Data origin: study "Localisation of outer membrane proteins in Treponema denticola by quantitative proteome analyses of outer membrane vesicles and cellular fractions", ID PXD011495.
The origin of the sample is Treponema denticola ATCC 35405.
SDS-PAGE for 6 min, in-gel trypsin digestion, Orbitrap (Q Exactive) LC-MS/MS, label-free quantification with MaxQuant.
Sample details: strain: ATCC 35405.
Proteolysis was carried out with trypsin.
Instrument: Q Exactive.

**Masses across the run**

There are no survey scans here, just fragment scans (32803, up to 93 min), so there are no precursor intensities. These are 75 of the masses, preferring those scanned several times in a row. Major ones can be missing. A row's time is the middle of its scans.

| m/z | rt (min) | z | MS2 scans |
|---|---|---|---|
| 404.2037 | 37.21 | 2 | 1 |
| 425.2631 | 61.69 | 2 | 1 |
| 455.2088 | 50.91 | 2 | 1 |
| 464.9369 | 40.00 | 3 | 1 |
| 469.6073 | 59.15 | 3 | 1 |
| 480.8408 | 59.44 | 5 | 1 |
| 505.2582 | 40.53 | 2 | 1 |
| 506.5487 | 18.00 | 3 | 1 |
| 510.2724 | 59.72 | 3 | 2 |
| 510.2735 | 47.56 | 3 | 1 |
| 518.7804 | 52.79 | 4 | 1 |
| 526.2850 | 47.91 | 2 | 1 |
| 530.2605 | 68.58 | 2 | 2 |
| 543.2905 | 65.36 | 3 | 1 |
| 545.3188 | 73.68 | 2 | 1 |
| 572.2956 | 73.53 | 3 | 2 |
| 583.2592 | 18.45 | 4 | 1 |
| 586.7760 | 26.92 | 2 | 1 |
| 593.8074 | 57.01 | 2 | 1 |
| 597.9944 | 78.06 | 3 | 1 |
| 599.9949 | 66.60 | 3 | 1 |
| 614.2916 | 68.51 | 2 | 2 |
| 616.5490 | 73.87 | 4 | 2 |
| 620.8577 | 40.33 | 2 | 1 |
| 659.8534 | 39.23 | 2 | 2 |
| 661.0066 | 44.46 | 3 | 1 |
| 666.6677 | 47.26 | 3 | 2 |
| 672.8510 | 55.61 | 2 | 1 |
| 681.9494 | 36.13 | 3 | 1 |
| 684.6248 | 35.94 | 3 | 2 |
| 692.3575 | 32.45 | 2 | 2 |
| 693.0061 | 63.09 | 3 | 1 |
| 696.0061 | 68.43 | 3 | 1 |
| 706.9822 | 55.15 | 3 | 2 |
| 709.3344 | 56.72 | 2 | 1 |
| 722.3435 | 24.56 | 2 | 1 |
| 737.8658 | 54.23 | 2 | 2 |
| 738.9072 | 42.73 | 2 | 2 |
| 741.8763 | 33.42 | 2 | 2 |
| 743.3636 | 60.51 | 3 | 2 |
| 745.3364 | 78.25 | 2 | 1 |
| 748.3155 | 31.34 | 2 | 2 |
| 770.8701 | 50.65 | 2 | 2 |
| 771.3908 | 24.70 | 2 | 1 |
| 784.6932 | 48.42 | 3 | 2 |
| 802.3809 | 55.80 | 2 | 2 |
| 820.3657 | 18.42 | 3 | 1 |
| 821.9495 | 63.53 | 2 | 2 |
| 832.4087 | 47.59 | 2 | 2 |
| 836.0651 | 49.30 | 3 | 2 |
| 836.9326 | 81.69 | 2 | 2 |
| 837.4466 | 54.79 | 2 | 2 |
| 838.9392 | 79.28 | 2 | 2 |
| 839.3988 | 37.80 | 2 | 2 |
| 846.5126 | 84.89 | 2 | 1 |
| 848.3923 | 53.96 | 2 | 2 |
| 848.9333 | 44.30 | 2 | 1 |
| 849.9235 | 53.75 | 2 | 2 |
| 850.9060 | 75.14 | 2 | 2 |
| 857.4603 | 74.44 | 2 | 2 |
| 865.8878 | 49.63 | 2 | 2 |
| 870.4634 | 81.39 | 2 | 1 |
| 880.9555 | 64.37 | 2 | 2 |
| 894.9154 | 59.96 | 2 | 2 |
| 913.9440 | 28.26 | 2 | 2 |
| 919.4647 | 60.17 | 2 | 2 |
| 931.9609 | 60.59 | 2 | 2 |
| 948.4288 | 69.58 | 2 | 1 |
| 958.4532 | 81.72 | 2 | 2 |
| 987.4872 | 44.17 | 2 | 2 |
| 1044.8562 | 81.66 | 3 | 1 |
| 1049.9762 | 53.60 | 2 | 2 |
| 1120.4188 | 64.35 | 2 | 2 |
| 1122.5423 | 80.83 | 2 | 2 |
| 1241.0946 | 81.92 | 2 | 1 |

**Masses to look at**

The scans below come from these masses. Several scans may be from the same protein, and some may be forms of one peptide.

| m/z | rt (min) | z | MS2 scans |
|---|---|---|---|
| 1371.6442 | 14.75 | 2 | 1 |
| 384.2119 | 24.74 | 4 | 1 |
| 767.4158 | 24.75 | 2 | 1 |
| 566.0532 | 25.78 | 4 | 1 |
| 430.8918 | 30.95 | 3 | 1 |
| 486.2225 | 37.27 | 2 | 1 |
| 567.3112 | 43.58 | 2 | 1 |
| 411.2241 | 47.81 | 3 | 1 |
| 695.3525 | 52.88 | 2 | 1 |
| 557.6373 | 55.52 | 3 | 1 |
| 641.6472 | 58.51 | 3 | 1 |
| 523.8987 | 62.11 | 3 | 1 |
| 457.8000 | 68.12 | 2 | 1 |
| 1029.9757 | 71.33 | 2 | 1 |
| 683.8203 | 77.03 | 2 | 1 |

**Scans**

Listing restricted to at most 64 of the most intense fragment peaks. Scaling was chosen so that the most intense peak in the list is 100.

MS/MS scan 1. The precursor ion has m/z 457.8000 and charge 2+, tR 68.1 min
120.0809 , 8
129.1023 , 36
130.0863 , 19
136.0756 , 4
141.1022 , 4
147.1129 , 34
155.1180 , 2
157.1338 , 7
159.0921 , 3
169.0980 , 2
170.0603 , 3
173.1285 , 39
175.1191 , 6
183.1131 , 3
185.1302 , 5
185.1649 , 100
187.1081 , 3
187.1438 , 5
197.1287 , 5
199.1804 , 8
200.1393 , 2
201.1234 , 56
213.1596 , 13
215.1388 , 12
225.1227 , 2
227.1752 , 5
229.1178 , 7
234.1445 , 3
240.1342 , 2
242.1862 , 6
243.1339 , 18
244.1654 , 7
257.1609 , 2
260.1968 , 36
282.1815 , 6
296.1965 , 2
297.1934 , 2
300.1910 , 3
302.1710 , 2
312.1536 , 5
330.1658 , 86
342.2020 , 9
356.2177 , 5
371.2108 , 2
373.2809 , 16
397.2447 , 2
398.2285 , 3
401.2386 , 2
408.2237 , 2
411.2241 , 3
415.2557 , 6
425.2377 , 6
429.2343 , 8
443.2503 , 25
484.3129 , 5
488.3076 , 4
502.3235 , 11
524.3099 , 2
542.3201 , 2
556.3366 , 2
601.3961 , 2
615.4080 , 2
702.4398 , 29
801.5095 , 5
Candidate peptides:
1. LVSIEILK: secure, 99%
What each peak is:
185.1649: a2
330.1658: int. SIE
260.1968: y2
129.1023: y1-H2O
147.1129: y1
702.4398: y6
443.2503: int. SIEI
130.0863: y1-NH3
373.2809: y3
213.1596: b2
502.3235: y4
429.2343: int. VSIE
242.1862: y2-H2O
282.1815: b3-H2O
801.5095: y7
356.2177: int. IEI
484.3129: y4-H2O
312.1536: int. SIE-H2O
300.1910: b3
615.4080: y5
524.3099: b5-H2O
542.3201: b5

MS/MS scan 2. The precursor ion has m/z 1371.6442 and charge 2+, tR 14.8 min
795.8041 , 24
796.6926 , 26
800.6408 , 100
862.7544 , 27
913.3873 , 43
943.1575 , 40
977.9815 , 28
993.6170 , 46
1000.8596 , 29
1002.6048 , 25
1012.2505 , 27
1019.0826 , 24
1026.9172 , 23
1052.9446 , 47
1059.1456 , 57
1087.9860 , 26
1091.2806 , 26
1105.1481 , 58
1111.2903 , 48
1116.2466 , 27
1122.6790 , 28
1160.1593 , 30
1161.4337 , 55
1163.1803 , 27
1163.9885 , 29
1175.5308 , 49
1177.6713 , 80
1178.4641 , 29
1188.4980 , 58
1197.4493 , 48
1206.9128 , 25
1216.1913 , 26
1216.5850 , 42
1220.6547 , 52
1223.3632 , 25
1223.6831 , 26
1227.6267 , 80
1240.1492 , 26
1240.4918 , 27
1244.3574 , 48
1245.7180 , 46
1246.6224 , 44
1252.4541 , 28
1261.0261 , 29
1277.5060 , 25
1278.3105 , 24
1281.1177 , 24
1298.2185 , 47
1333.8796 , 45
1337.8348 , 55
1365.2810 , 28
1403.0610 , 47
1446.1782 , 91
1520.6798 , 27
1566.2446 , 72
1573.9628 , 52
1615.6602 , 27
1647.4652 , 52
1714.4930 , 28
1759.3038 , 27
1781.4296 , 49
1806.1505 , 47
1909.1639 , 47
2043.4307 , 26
Candidate peptides: none found

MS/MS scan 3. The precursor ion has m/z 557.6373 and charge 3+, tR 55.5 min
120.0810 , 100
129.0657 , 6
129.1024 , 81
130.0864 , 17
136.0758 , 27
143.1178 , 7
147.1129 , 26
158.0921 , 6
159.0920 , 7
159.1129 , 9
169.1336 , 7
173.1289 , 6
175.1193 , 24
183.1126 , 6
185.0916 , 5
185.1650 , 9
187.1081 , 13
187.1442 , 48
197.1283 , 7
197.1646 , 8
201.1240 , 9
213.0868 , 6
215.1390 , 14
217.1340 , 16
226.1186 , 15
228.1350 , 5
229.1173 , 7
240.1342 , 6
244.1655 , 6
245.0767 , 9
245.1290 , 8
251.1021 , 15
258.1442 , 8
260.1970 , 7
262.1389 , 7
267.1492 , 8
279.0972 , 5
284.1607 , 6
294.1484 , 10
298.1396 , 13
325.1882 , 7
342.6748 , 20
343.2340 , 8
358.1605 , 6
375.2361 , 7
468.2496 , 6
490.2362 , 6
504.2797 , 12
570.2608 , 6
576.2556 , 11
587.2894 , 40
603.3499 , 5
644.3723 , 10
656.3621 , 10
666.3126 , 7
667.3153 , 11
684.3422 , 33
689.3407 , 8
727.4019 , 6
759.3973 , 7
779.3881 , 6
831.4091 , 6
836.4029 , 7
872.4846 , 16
Candidate peptides:
1. QIKDEILFPPNSNR: favoured, 80%
2. something else: outside chance, 20%
What each peak is:
120.0810: imm F
587.2894: y5
684.3422: y6
175.1193: y1
342.6748: y6^2+
667.3153: y6-NH3
294.1484: y5^2+
358.1605: int. DEI
831.4091: y7
727.4019: b6
490.2362: y4
158.0921: y1-NH3
468.2496: b4-NH3
570.2608: y5-NH3

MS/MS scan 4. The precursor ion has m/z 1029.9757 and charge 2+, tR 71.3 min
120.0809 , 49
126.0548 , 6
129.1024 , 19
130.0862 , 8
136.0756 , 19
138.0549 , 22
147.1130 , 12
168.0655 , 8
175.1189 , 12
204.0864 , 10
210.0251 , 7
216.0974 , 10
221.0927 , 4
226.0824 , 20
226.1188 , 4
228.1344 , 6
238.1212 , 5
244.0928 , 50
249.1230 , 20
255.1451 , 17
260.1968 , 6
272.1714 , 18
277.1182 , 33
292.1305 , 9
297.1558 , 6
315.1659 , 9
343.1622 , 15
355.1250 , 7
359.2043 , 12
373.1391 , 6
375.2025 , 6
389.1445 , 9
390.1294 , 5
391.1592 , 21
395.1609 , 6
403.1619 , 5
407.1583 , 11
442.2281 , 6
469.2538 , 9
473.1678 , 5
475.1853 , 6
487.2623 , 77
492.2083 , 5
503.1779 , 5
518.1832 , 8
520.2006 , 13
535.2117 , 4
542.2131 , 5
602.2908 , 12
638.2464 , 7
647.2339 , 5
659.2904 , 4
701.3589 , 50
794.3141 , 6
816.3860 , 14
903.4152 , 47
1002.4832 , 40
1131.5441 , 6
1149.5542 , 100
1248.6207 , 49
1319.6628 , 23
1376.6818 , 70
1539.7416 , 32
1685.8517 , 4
Candidate peptides:
1. FENEYGAVFVSDVDQSPR: secure, 99%
What each peak is:
1149.5542: y10
487.2623: y4
1376.6818: y13
701.3589: y6
244.0928: int. EN
1248.6207: y11
120.0809: imm F
903.4152: y8
1002.4832: y9
277.1182: b2
1539.7416: y14
1319.6628: y12
391.1592: b3
249.1230: a2
226.0824: int. EN-H2O
136.0756: imm Y
272.1714: y2
255.1451: y2-NH3
343.1622: int. VDQ
816.3860: y7
520.2006: b4
359.2043: y3
602.2908: y5
175.1189: y1
407.1583: int. NEY
216.0974: int. QS
292.1305: int. YGA
469.2538: y4-H2O
389.1445: int. NEY-H2O
228.1344: int. GAV
1131.5441: y10-H2O
375.2025: int. GAVF
492.2083: a4
503.1779: b4-NH3
221.0927: int. YG

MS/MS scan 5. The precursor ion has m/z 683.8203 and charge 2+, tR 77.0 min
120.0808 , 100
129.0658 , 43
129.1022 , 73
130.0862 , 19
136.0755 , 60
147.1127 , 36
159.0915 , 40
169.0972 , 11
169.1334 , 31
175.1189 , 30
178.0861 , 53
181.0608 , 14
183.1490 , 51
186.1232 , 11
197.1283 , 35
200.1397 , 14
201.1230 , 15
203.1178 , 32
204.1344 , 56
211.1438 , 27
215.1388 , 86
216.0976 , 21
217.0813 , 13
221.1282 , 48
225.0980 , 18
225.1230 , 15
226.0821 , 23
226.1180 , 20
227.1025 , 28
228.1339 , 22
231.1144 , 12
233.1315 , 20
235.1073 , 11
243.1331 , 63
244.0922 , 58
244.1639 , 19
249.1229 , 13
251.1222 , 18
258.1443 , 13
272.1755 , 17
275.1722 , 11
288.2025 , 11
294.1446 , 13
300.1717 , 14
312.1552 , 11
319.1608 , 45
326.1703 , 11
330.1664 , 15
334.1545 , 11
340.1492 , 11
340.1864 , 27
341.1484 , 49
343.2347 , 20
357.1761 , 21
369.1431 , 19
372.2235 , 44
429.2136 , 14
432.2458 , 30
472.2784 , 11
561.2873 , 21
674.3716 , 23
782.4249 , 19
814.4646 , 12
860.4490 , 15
Candidate peptides:
1. GADDFWLEIDGK as its M+1 isotope: secure, 99%
What each peak is:
120.0808: imm F
129.1022: y1-H2O
244.0922: b3
204.1344: y2
319.1608: y3
129.0658: b2
159.0915: imm W
147.1127: y1
432.2458: y4
674.3716: y6
226.0821: b3-H2O
561.2873: y5
216.0976: a3
130.0862: y1-NH3
860.4490: y7
429.2136: int. WLE
186.1232: y2-H2O

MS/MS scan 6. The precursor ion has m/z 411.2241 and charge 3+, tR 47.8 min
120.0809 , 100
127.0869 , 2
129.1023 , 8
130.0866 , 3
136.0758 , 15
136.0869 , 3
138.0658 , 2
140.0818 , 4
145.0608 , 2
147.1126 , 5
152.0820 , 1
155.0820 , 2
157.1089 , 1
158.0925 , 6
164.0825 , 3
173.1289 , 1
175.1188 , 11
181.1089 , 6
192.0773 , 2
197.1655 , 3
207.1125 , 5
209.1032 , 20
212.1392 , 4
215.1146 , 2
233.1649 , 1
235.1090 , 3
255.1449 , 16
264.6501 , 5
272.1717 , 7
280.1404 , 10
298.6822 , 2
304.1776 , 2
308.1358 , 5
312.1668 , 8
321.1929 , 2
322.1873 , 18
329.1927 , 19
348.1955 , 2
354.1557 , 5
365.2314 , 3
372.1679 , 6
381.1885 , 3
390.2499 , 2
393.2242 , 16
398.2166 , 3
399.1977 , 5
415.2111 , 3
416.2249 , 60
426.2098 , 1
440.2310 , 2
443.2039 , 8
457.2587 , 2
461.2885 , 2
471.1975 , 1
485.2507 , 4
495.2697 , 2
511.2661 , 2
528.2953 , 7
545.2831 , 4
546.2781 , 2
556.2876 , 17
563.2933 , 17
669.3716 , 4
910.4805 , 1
Candidate peptides:
1. IAHAYLFSGPR: secure, 99%
What each peak is:
120.0809: imm F
416.2249: y4
209.1032: int. AH
329.1927: y3
322.1873: b3
563.2933: y5
556.2876: b5
255.1449: y2-NH3
393.2242: b4
136.0758: imm Y
175.1188: y1
280.1404: int. AHA
443.2039: int. AHAY
312.1668: y3-NH3
272.1717: y2
528.2953: a5
372.1679: int. HAY
158.0925: y1-NH3
181.1089: int. AH-CO
399.1977: y4-NH3
207.1125: int. AY-CO
485.2507: int. HAYL
669.3716: b6
545.2831: y5-H2O
365.2314: a4
235.1090: int. AY
398.2166: y4-H2O
155.0820: int. GP
304.1776: b3-H2O
127.0869: int. GP-CO
145.0608: int. SG
157.1089: y1-H2O
910.4805: y8

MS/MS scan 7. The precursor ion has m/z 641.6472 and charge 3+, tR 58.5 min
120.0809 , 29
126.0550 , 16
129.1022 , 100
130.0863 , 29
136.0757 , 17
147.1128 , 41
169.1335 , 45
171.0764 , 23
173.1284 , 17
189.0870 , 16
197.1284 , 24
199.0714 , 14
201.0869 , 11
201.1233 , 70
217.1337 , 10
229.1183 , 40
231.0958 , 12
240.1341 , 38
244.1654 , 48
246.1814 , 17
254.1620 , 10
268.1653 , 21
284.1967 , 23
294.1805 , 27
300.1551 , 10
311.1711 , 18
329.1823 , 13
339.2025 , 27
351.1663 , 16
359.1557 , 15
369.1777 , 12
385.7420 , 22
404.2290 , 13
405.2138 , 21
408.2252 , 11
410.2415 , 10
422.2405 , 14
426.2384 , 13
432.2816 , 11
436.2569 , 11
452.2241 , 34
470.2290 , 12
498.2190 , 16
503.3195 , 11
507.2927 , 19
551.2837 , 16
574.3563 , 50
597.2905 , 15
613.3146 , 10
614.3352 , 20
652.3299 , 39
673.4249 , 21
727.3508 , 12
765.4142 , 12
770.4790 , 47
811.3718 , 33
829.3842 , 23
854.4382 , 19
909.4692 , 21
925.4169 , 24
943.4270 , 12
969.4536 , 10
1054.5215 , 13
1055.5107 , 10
Candidate peptides:
1. ESPRPFDNAGSLTEQFK: secure, 99%
What each peak is:
129.1022: y1-H2O
147.1128: y1
652.3299: y5
452.2241: b4-H2O
811.3718: b7-H2O
120.0809: imm F
130.0863: y1-NH3
294.1805: y2
925.4169: b8-H2O
829.3842: b7
405.2138: y3-NH3
909.4692: y8
551.2837: y4
189.0870: a2
359.1557: int. TEQ
199.0714: b2-H2O
422.2405: y3
404.2290: y3-H2O
329.1823: int. AGSL
765.4142: y6
727.3508: y13^2+
943.4270: b8

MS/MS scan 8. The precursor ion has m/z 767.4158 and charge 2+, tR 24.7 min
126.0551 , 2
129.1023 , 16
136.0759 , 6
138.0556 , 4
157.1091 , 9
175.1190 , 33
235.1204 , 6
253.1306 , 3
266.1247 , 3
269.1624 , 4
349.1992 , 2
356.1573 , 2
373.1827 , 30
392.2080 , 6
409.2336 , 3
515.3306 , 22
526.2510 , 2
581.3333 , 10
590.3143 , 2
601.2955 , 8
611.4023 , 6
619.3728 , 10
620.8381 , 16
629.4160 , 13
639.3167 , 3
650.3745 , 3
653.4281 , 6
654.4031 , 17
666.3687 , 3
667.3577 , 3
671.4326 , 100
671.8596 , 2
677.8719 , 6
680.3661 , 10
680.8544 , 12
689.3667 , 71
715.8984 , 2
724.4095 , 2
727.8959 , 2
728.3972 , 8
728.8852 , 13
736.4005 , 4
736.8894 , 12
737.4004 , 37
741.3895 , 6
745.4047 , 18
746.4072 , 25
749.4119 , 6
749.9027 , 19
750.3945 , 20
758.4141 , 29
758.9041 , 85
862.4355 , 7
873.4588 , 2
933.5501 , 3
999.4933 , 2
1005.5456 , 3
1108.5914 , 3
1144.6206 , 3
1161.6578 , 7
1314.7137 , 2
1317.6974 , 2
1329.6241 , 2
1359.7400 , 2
Candidate peptides:
1. RTDVETGRPLPHR: secure, 99%
What each peak is:
758.9041: prec-NH3^2+
689.3667: y12^2+
175.1190: y1
373.1827: b3
758.4141: prec-H2O^2+
680.8544: y12-NH3^2+
581.3333: y10^2+
680.3661: b12^2+
619.3728: y5
157.1091: y1-H2O
601.2955: b5
1161.6578: y10
392.2080: y3-NH3
235.1204: int. PH
1108.5914: b10-NH3
409.2336: y3
1144.6206: y10-NH3
933.5501: y8
1359.7400: b12
356.1573: b3-NH3
671.8596: b12-NH3^2+

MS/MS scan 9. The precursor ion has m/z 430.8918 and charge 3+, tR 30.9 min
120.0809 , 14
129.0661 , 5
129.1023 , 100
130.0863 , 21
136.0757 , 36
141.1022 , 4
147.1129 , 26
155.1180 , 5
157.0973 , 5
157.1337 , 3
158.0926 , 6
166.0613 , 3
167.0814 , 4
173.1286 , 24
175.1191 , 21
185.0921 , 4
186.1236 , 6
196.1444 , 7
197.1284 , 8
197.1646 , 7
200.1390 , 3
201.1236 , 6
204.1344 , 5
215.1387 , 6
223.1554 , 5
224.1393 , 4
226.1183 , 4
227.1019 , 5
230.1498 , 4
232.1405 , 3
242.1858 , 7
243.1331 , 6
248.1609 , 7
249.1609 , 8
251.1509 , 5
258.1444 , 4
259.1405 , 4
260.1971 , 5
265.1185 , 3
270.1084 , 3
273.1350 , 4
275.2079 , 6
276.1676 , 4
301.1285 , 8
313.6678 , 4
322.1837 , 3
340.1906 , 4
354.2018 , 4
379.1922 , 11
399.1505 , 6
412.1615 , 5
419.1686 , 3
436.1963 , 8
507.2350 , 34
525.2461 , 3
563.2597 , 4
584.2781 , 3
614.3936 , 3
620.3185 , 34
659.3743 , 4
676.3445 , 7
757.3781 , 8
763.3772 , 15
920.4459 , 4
Candidate peptides:
1. KIEYHLAC[+57.0215]TR: secure, 99%
What each peak is:
136.0757: imm Y
507.2350: y4
620.3185: y5
175.1191: y1
379.1922: y6^2+
436.1963: y3
757.3781: y6
242.1858: b2
158.0926: y1-NH3
354.2018: b3-NH3
259.1405: y2-NH3
276.1676: y2
920.4459: y7
419.1686: y3-NH3
525.2461: y8^2+

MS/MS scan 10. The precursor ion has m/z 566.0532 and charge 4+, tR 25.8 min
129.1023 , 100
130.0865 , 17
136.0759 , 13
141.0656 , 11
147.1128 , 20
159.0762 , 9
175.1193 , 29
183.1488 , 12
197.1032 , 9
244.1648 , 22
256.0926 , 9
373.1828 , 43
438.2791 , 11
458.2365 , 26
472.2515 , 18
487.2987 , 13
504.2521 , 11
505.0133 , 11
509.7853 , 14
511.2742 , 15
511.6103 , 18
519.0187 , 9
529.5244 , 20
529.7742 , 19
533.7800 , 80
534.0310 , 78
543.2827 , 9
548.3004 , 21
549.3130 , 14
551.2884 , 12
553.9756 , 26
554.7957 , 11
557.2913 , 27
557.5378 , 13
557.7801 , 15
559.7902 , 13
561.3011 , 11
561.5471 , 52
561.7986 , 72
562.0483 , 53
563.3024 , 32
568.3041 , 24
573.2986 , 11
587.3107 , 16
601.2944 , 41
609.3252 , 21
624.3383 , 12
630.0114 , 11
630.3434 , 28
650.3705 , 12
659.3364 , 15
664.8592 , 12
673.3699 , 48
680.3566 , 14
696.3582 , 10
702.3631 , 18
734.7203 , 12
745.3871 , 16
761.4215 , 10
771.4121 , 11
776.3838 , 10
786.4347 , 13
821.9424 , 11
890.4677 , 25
Candidate peptides:
1. RTDVETGRPLPHREESRPK as its M+1 isotope: secure, 99%
What each peak is:
129.1023: y1-H2O
561.7986: prec-NH3^4+ 13C
562.0483: prec-NH3^4+ 13C2
561.5471: prec-NH3^4+
673.3699: y11^2+
373.1828: b3
601.2944: b5
563.3024: b10^2+
630.3434: y16^3+ 13C
553.9756: y14^3+
458.2365: b8^2+
568.3041: y9^2+
244.1648: y2
147.1128: y1
472.2515: b4
130.0865: y1-NH3
745.3871: y6
680.3566: b12^2+
559.7902: y9-NH3^2+
487.2987: y4
664.8592: y11-NH3^2+
554.7957: b10-NH3^2+
573.2986: a5
771.4121: y13-NH3^2+
821.9424: y14-NH3^2+
561.3011: prec-H2O^4+
630.0114: y16^3+

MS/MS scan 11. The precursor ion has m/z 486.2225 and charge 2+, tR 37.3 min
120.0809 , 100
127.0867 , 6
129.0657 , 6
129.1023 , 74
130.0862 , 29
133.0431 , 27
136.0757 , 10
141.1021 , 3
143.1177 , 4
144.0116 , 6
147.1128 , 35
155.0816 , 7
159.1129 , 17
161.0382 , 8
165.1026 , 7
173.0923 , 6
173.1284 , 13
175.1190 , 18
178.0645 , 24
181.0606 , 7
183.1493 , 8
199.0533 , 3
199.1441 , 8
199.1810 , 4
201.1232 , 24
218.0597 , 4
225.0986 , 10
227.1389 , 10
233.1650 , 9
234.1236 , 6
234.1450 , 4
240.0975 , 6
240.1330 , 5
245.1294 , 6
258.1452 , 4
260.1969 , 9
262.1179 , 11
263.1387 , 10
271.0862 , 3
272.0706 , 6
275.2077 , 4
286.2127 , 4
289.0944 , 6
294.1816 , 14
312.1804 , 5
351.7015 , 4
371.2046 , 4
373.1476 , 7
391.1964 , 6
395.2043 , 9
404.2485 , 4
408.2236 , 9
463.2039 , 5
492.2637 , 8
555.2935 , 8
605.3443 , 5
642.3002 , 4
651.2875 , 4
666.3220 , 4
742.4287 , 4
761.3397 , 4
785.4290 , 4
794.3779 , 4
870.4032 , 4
Candidate peptides:
1. C[+57.0215]QQFNFK: secure, 99%
What each peak is:
120.0809: imm F
129.1023: y1-H2O
147.1128: y1
130.0862: y1-NH3
133.0431: a1
294.1816: y2
408.2236: y3
555.2935: y4
289.0944: b2
272.0706: b2-NH3
391.1964: y3-NH3
794.3779: y6-NH3
666.3220: y5-NH3
271.0862: b2-H2O

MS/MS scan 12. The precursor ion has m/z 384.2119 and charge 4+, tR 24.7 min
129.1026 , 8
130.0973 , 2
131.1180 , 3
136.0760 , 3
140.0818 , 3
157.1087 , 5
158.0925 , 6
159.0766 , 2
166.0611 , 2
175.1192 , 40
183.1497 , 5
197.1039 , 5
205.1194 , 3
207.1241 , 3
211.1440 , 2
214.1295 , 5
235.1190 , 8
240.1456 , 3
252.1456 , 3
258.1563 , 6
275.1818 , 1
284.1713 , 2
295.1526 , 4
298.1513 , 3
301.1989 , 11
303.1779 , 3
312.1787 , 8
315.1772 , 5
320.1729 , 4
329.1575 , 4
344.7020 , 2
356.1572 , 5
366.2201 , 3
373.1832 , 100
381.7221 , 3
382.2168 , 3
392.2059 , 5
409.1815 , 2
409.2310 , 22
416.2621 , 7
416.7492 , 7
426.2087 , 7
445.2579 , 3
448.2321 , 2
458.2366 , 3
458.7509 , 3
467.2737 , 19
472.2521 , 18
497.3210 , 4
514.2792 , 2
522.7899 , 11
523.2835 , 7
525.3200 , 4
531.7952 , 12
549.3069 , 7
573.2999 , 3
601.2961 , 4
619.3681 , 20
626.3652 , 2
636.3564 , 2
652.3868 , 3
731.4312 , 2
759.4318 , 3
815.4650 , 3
Same neutral mass as scan 8, in a different charge state and at about the same time. The peaks in common include that scan's b3, b5, y1, y3 and y5.
Candidate peptides:
1. RTDVETGRPLPHR: secure, 99%
What each peak is:
373.1832: b3
175.1192: y1
409.2310: y3
619.3681: y5
467.2737: y8^2+
472.2521: b4
531.7952: y9^2+
522.7899: y9-H2O^2+
312.1787: y2
235.1190: int. PH
416.7492: y7^2+
523.2835: y9-NH3^2+
158.0925: y1-NH3
258.1563: b2
392.2059: y3-NH3
315.1772: int. TGR
157.1087: y1-H2O
356.1572: b3-NH3
183.1497: int. PL-CO
214.1295: int. GR
601.2961: b5
295.1526: y2-NH3
573.2999: a5
458.2366: b8^2+
445.2579: int. PLPH
207.1241: int. PH-CO
240.1456: b2-H2O
205.1194: y3^2+
815.4650: y7-NH3
211.1440: int. PL
159.0766: int. TG

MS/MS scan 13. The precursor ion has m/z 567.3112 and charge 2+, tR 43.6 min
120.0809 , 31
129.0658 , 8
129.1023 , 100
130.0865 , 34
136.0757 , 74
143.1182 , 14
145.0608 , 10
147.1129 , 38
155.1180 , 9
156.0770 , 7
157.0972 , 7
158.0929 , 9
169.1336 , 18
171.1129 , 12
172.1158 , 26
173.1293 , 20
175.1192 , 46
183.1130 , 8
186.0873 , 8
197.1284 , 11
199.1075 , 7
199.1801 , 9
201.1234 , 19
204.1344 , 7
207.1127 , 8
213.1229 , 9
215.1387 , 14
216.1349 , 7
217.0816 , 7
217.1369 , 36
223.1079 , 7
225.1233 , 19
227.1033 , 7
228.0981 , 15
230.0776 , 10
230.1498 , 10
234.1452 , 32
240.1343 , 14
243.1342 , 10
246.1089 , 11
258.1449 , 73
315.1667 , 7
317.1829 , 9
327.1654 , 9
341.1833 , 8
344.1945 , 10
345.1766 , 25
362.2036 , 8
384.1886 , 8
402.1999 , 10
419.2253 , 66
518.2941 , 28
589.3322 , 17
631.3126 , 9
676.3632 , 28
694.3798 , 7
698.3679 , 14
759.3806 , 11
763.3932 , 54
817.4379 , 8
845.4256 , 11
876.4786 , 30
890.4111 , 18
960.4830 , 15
Candidate peptides:
1. SGILSSAVGQSK: secure, 99%
What each peak is:
129.1023: y1-H2O
258.1449: b3
419.2253: y4
763.3932: y8
147.1129: y1
130.0865: y1-NH3
234.1452: y2
876.4786: y9
676.3632: y7
518.2941: y5
345.1766: y3-NH3
173.1293: int. LS-CO
201.1234: int. LS
589.3322: y6
228.0981: int. SSA-H2O
143.1182: int. GI-CO
240.1343: b3-H2O
171.1129: int. GI
246.1089: int. SSA
402.1999: y4-NH3
230.1498: a3
344.1945: y3-H2O
145.0608: b2
158.0929: int. GQ-CO
186.0873: int. GQ
183.1130: int. LS-H2O
362.2036: y3
216.1349: y2-H2O
315.1667: int. SAVG
157.0972: int. VG

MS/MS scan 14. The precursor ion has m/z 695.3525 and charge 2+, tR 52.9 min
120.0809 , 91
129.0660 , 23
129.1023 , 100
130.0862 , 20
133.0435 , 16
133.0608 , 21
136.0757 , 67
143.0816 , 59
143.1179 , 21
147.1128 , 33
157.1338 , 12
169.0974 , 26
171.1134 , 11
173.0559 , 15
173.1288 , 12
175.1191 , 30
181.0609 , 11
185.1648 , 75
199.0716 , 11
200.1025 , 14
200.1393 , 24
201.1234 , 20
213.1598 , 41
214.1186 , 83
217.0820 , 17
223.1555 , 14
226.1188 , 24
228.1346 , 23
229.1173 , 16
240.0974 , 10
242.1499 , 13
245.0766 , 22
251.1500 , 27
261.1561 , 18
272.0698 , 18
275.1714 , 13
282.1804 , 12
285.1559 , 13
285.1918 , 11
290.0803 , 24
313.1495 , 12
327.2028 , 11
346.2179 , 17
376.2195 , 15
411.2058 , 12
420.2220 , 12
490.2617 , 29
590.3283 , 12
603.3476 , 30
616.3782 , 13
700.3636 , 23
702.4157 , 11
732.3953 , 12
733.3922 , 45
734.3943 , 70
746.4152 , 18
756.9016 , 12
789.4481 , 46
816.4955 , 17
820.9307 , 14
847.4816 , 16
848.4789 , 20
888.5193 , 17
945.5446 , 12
Candidate peptides:
1. DEAQETVLQTVR as its M+1 isotope: uncertain, 45%
2. something else: uncertain, 55%
What each peak is:
175.1191: y1
245.0766: b2
816.4955: y7
217.0820: a2
616.3782: y5
945.5446: y8

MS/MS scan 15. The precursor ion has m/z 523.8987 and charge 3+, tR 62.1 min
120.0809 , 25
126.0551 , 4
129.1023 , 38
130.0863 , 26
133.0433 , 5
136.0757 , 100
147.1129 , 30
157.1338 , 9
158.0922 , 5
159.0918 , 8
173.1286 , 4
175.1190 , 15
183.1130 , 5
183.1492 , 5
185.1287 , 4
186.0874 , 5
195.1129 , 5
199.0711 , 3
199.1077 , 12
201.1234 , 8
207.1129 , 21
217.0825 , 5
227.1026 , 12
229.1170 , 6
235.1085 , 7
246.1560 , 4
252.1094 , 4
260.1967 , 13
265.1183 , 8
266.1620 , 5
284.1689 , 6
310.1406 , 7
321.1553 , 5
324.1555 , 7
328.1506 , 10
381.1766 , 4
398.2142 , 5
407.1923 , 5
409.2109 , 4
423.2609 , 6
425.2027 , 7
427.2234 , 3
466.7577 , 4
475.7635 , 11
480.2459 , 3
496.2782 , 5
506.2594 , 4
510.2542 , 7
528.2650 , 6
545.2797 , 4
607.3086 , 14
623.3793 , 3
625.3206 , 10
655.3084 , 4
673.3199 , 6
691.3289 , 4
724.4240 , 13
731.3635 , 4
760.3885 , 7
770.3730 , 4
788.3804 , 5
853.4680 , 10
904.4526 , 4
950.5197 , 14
Candidate peptides:
1. YALDTDC[+57.0215]WFNHK: secure, 99%
What each peak is:
136.0757: imm Y
129.1023: y1-H2O
147.1129: y1
130.0863: y1-NH3
120.0809: imm F
207.1129: a2
159.0918: imm W
235.1085: b2
284.1689: y2
528.2650: y4-NH3
133.0433: imm C(cam)
398.2142: y3
266.1620: y2-H2O
545.2797: y4
731.3635: y5

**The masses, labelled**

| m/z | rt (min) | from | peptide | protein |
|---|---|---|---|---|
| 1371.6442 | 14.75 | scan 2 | unassigned | - |
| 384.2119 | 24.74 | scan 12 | RTDVETGRPLPHR | dnaX |
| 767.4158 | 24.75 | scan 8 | RTDVETGRPLPHR | dnaX |
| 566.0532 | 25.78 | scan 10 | RTDVETGRPLPHREESRPK as its M+1 isotope | dnaX |
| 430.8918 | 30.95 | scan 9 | KIEYHLAC[+57.0215]TR | Uncharacterized protein (Q73QA7) |
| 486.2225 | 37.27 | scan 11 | C[+57.0215]QQFNFK | dnaX |
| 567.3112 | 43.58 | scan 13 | SGILSSAVGQSK | dnaX |
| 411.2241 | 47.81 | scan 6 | IAHAYLFSGPR | dnaX |
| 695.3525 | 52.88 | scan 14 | DEAQETVLQTVR as its M+1 isotope (only a guess) | dnaX, if the peptide is right |
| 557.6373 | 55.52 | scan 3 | QIKDEILFPPNSNR (uncertain) | dnaX, if the peptide is right |
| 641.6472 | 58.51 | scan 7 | ESPRPFDNAGSLTEQFK | dnaX |
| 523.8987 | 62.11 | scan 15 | YALDTDC[+57.0215]WFNHK | Uncharacterized protein (Q73QA7) |
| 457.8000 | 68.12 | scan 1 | LVSIEILK | dnaX |
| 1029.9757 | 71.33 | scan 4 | FENEYGAVFVSDVDQSPR | Uncharacterized protein (Q73QA7) |
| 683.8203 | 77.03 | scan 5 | GADDFWLEIDGK as its M+1 isotope | Uncharacterized protein (Q73QA7) |

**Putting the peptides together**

- Scans 1, 6, 7, 8, 10, 11, 12 and 13: 7 peptides of DNA polymerase III subunit gamma/tau (dnaX, Q73K31). These scans cover residues 37-47, 170-184, 383-418 and 491-502 of its 612 residues. Scans 3 and 14 may belong here too.
- Scans 4, 5, 9 and 15: 4 peptides of Uncharacterized protein (TDE_0536, Q73QA7). These scans cover residues 84-95, 142-169 and 195-206 of its 266 residues.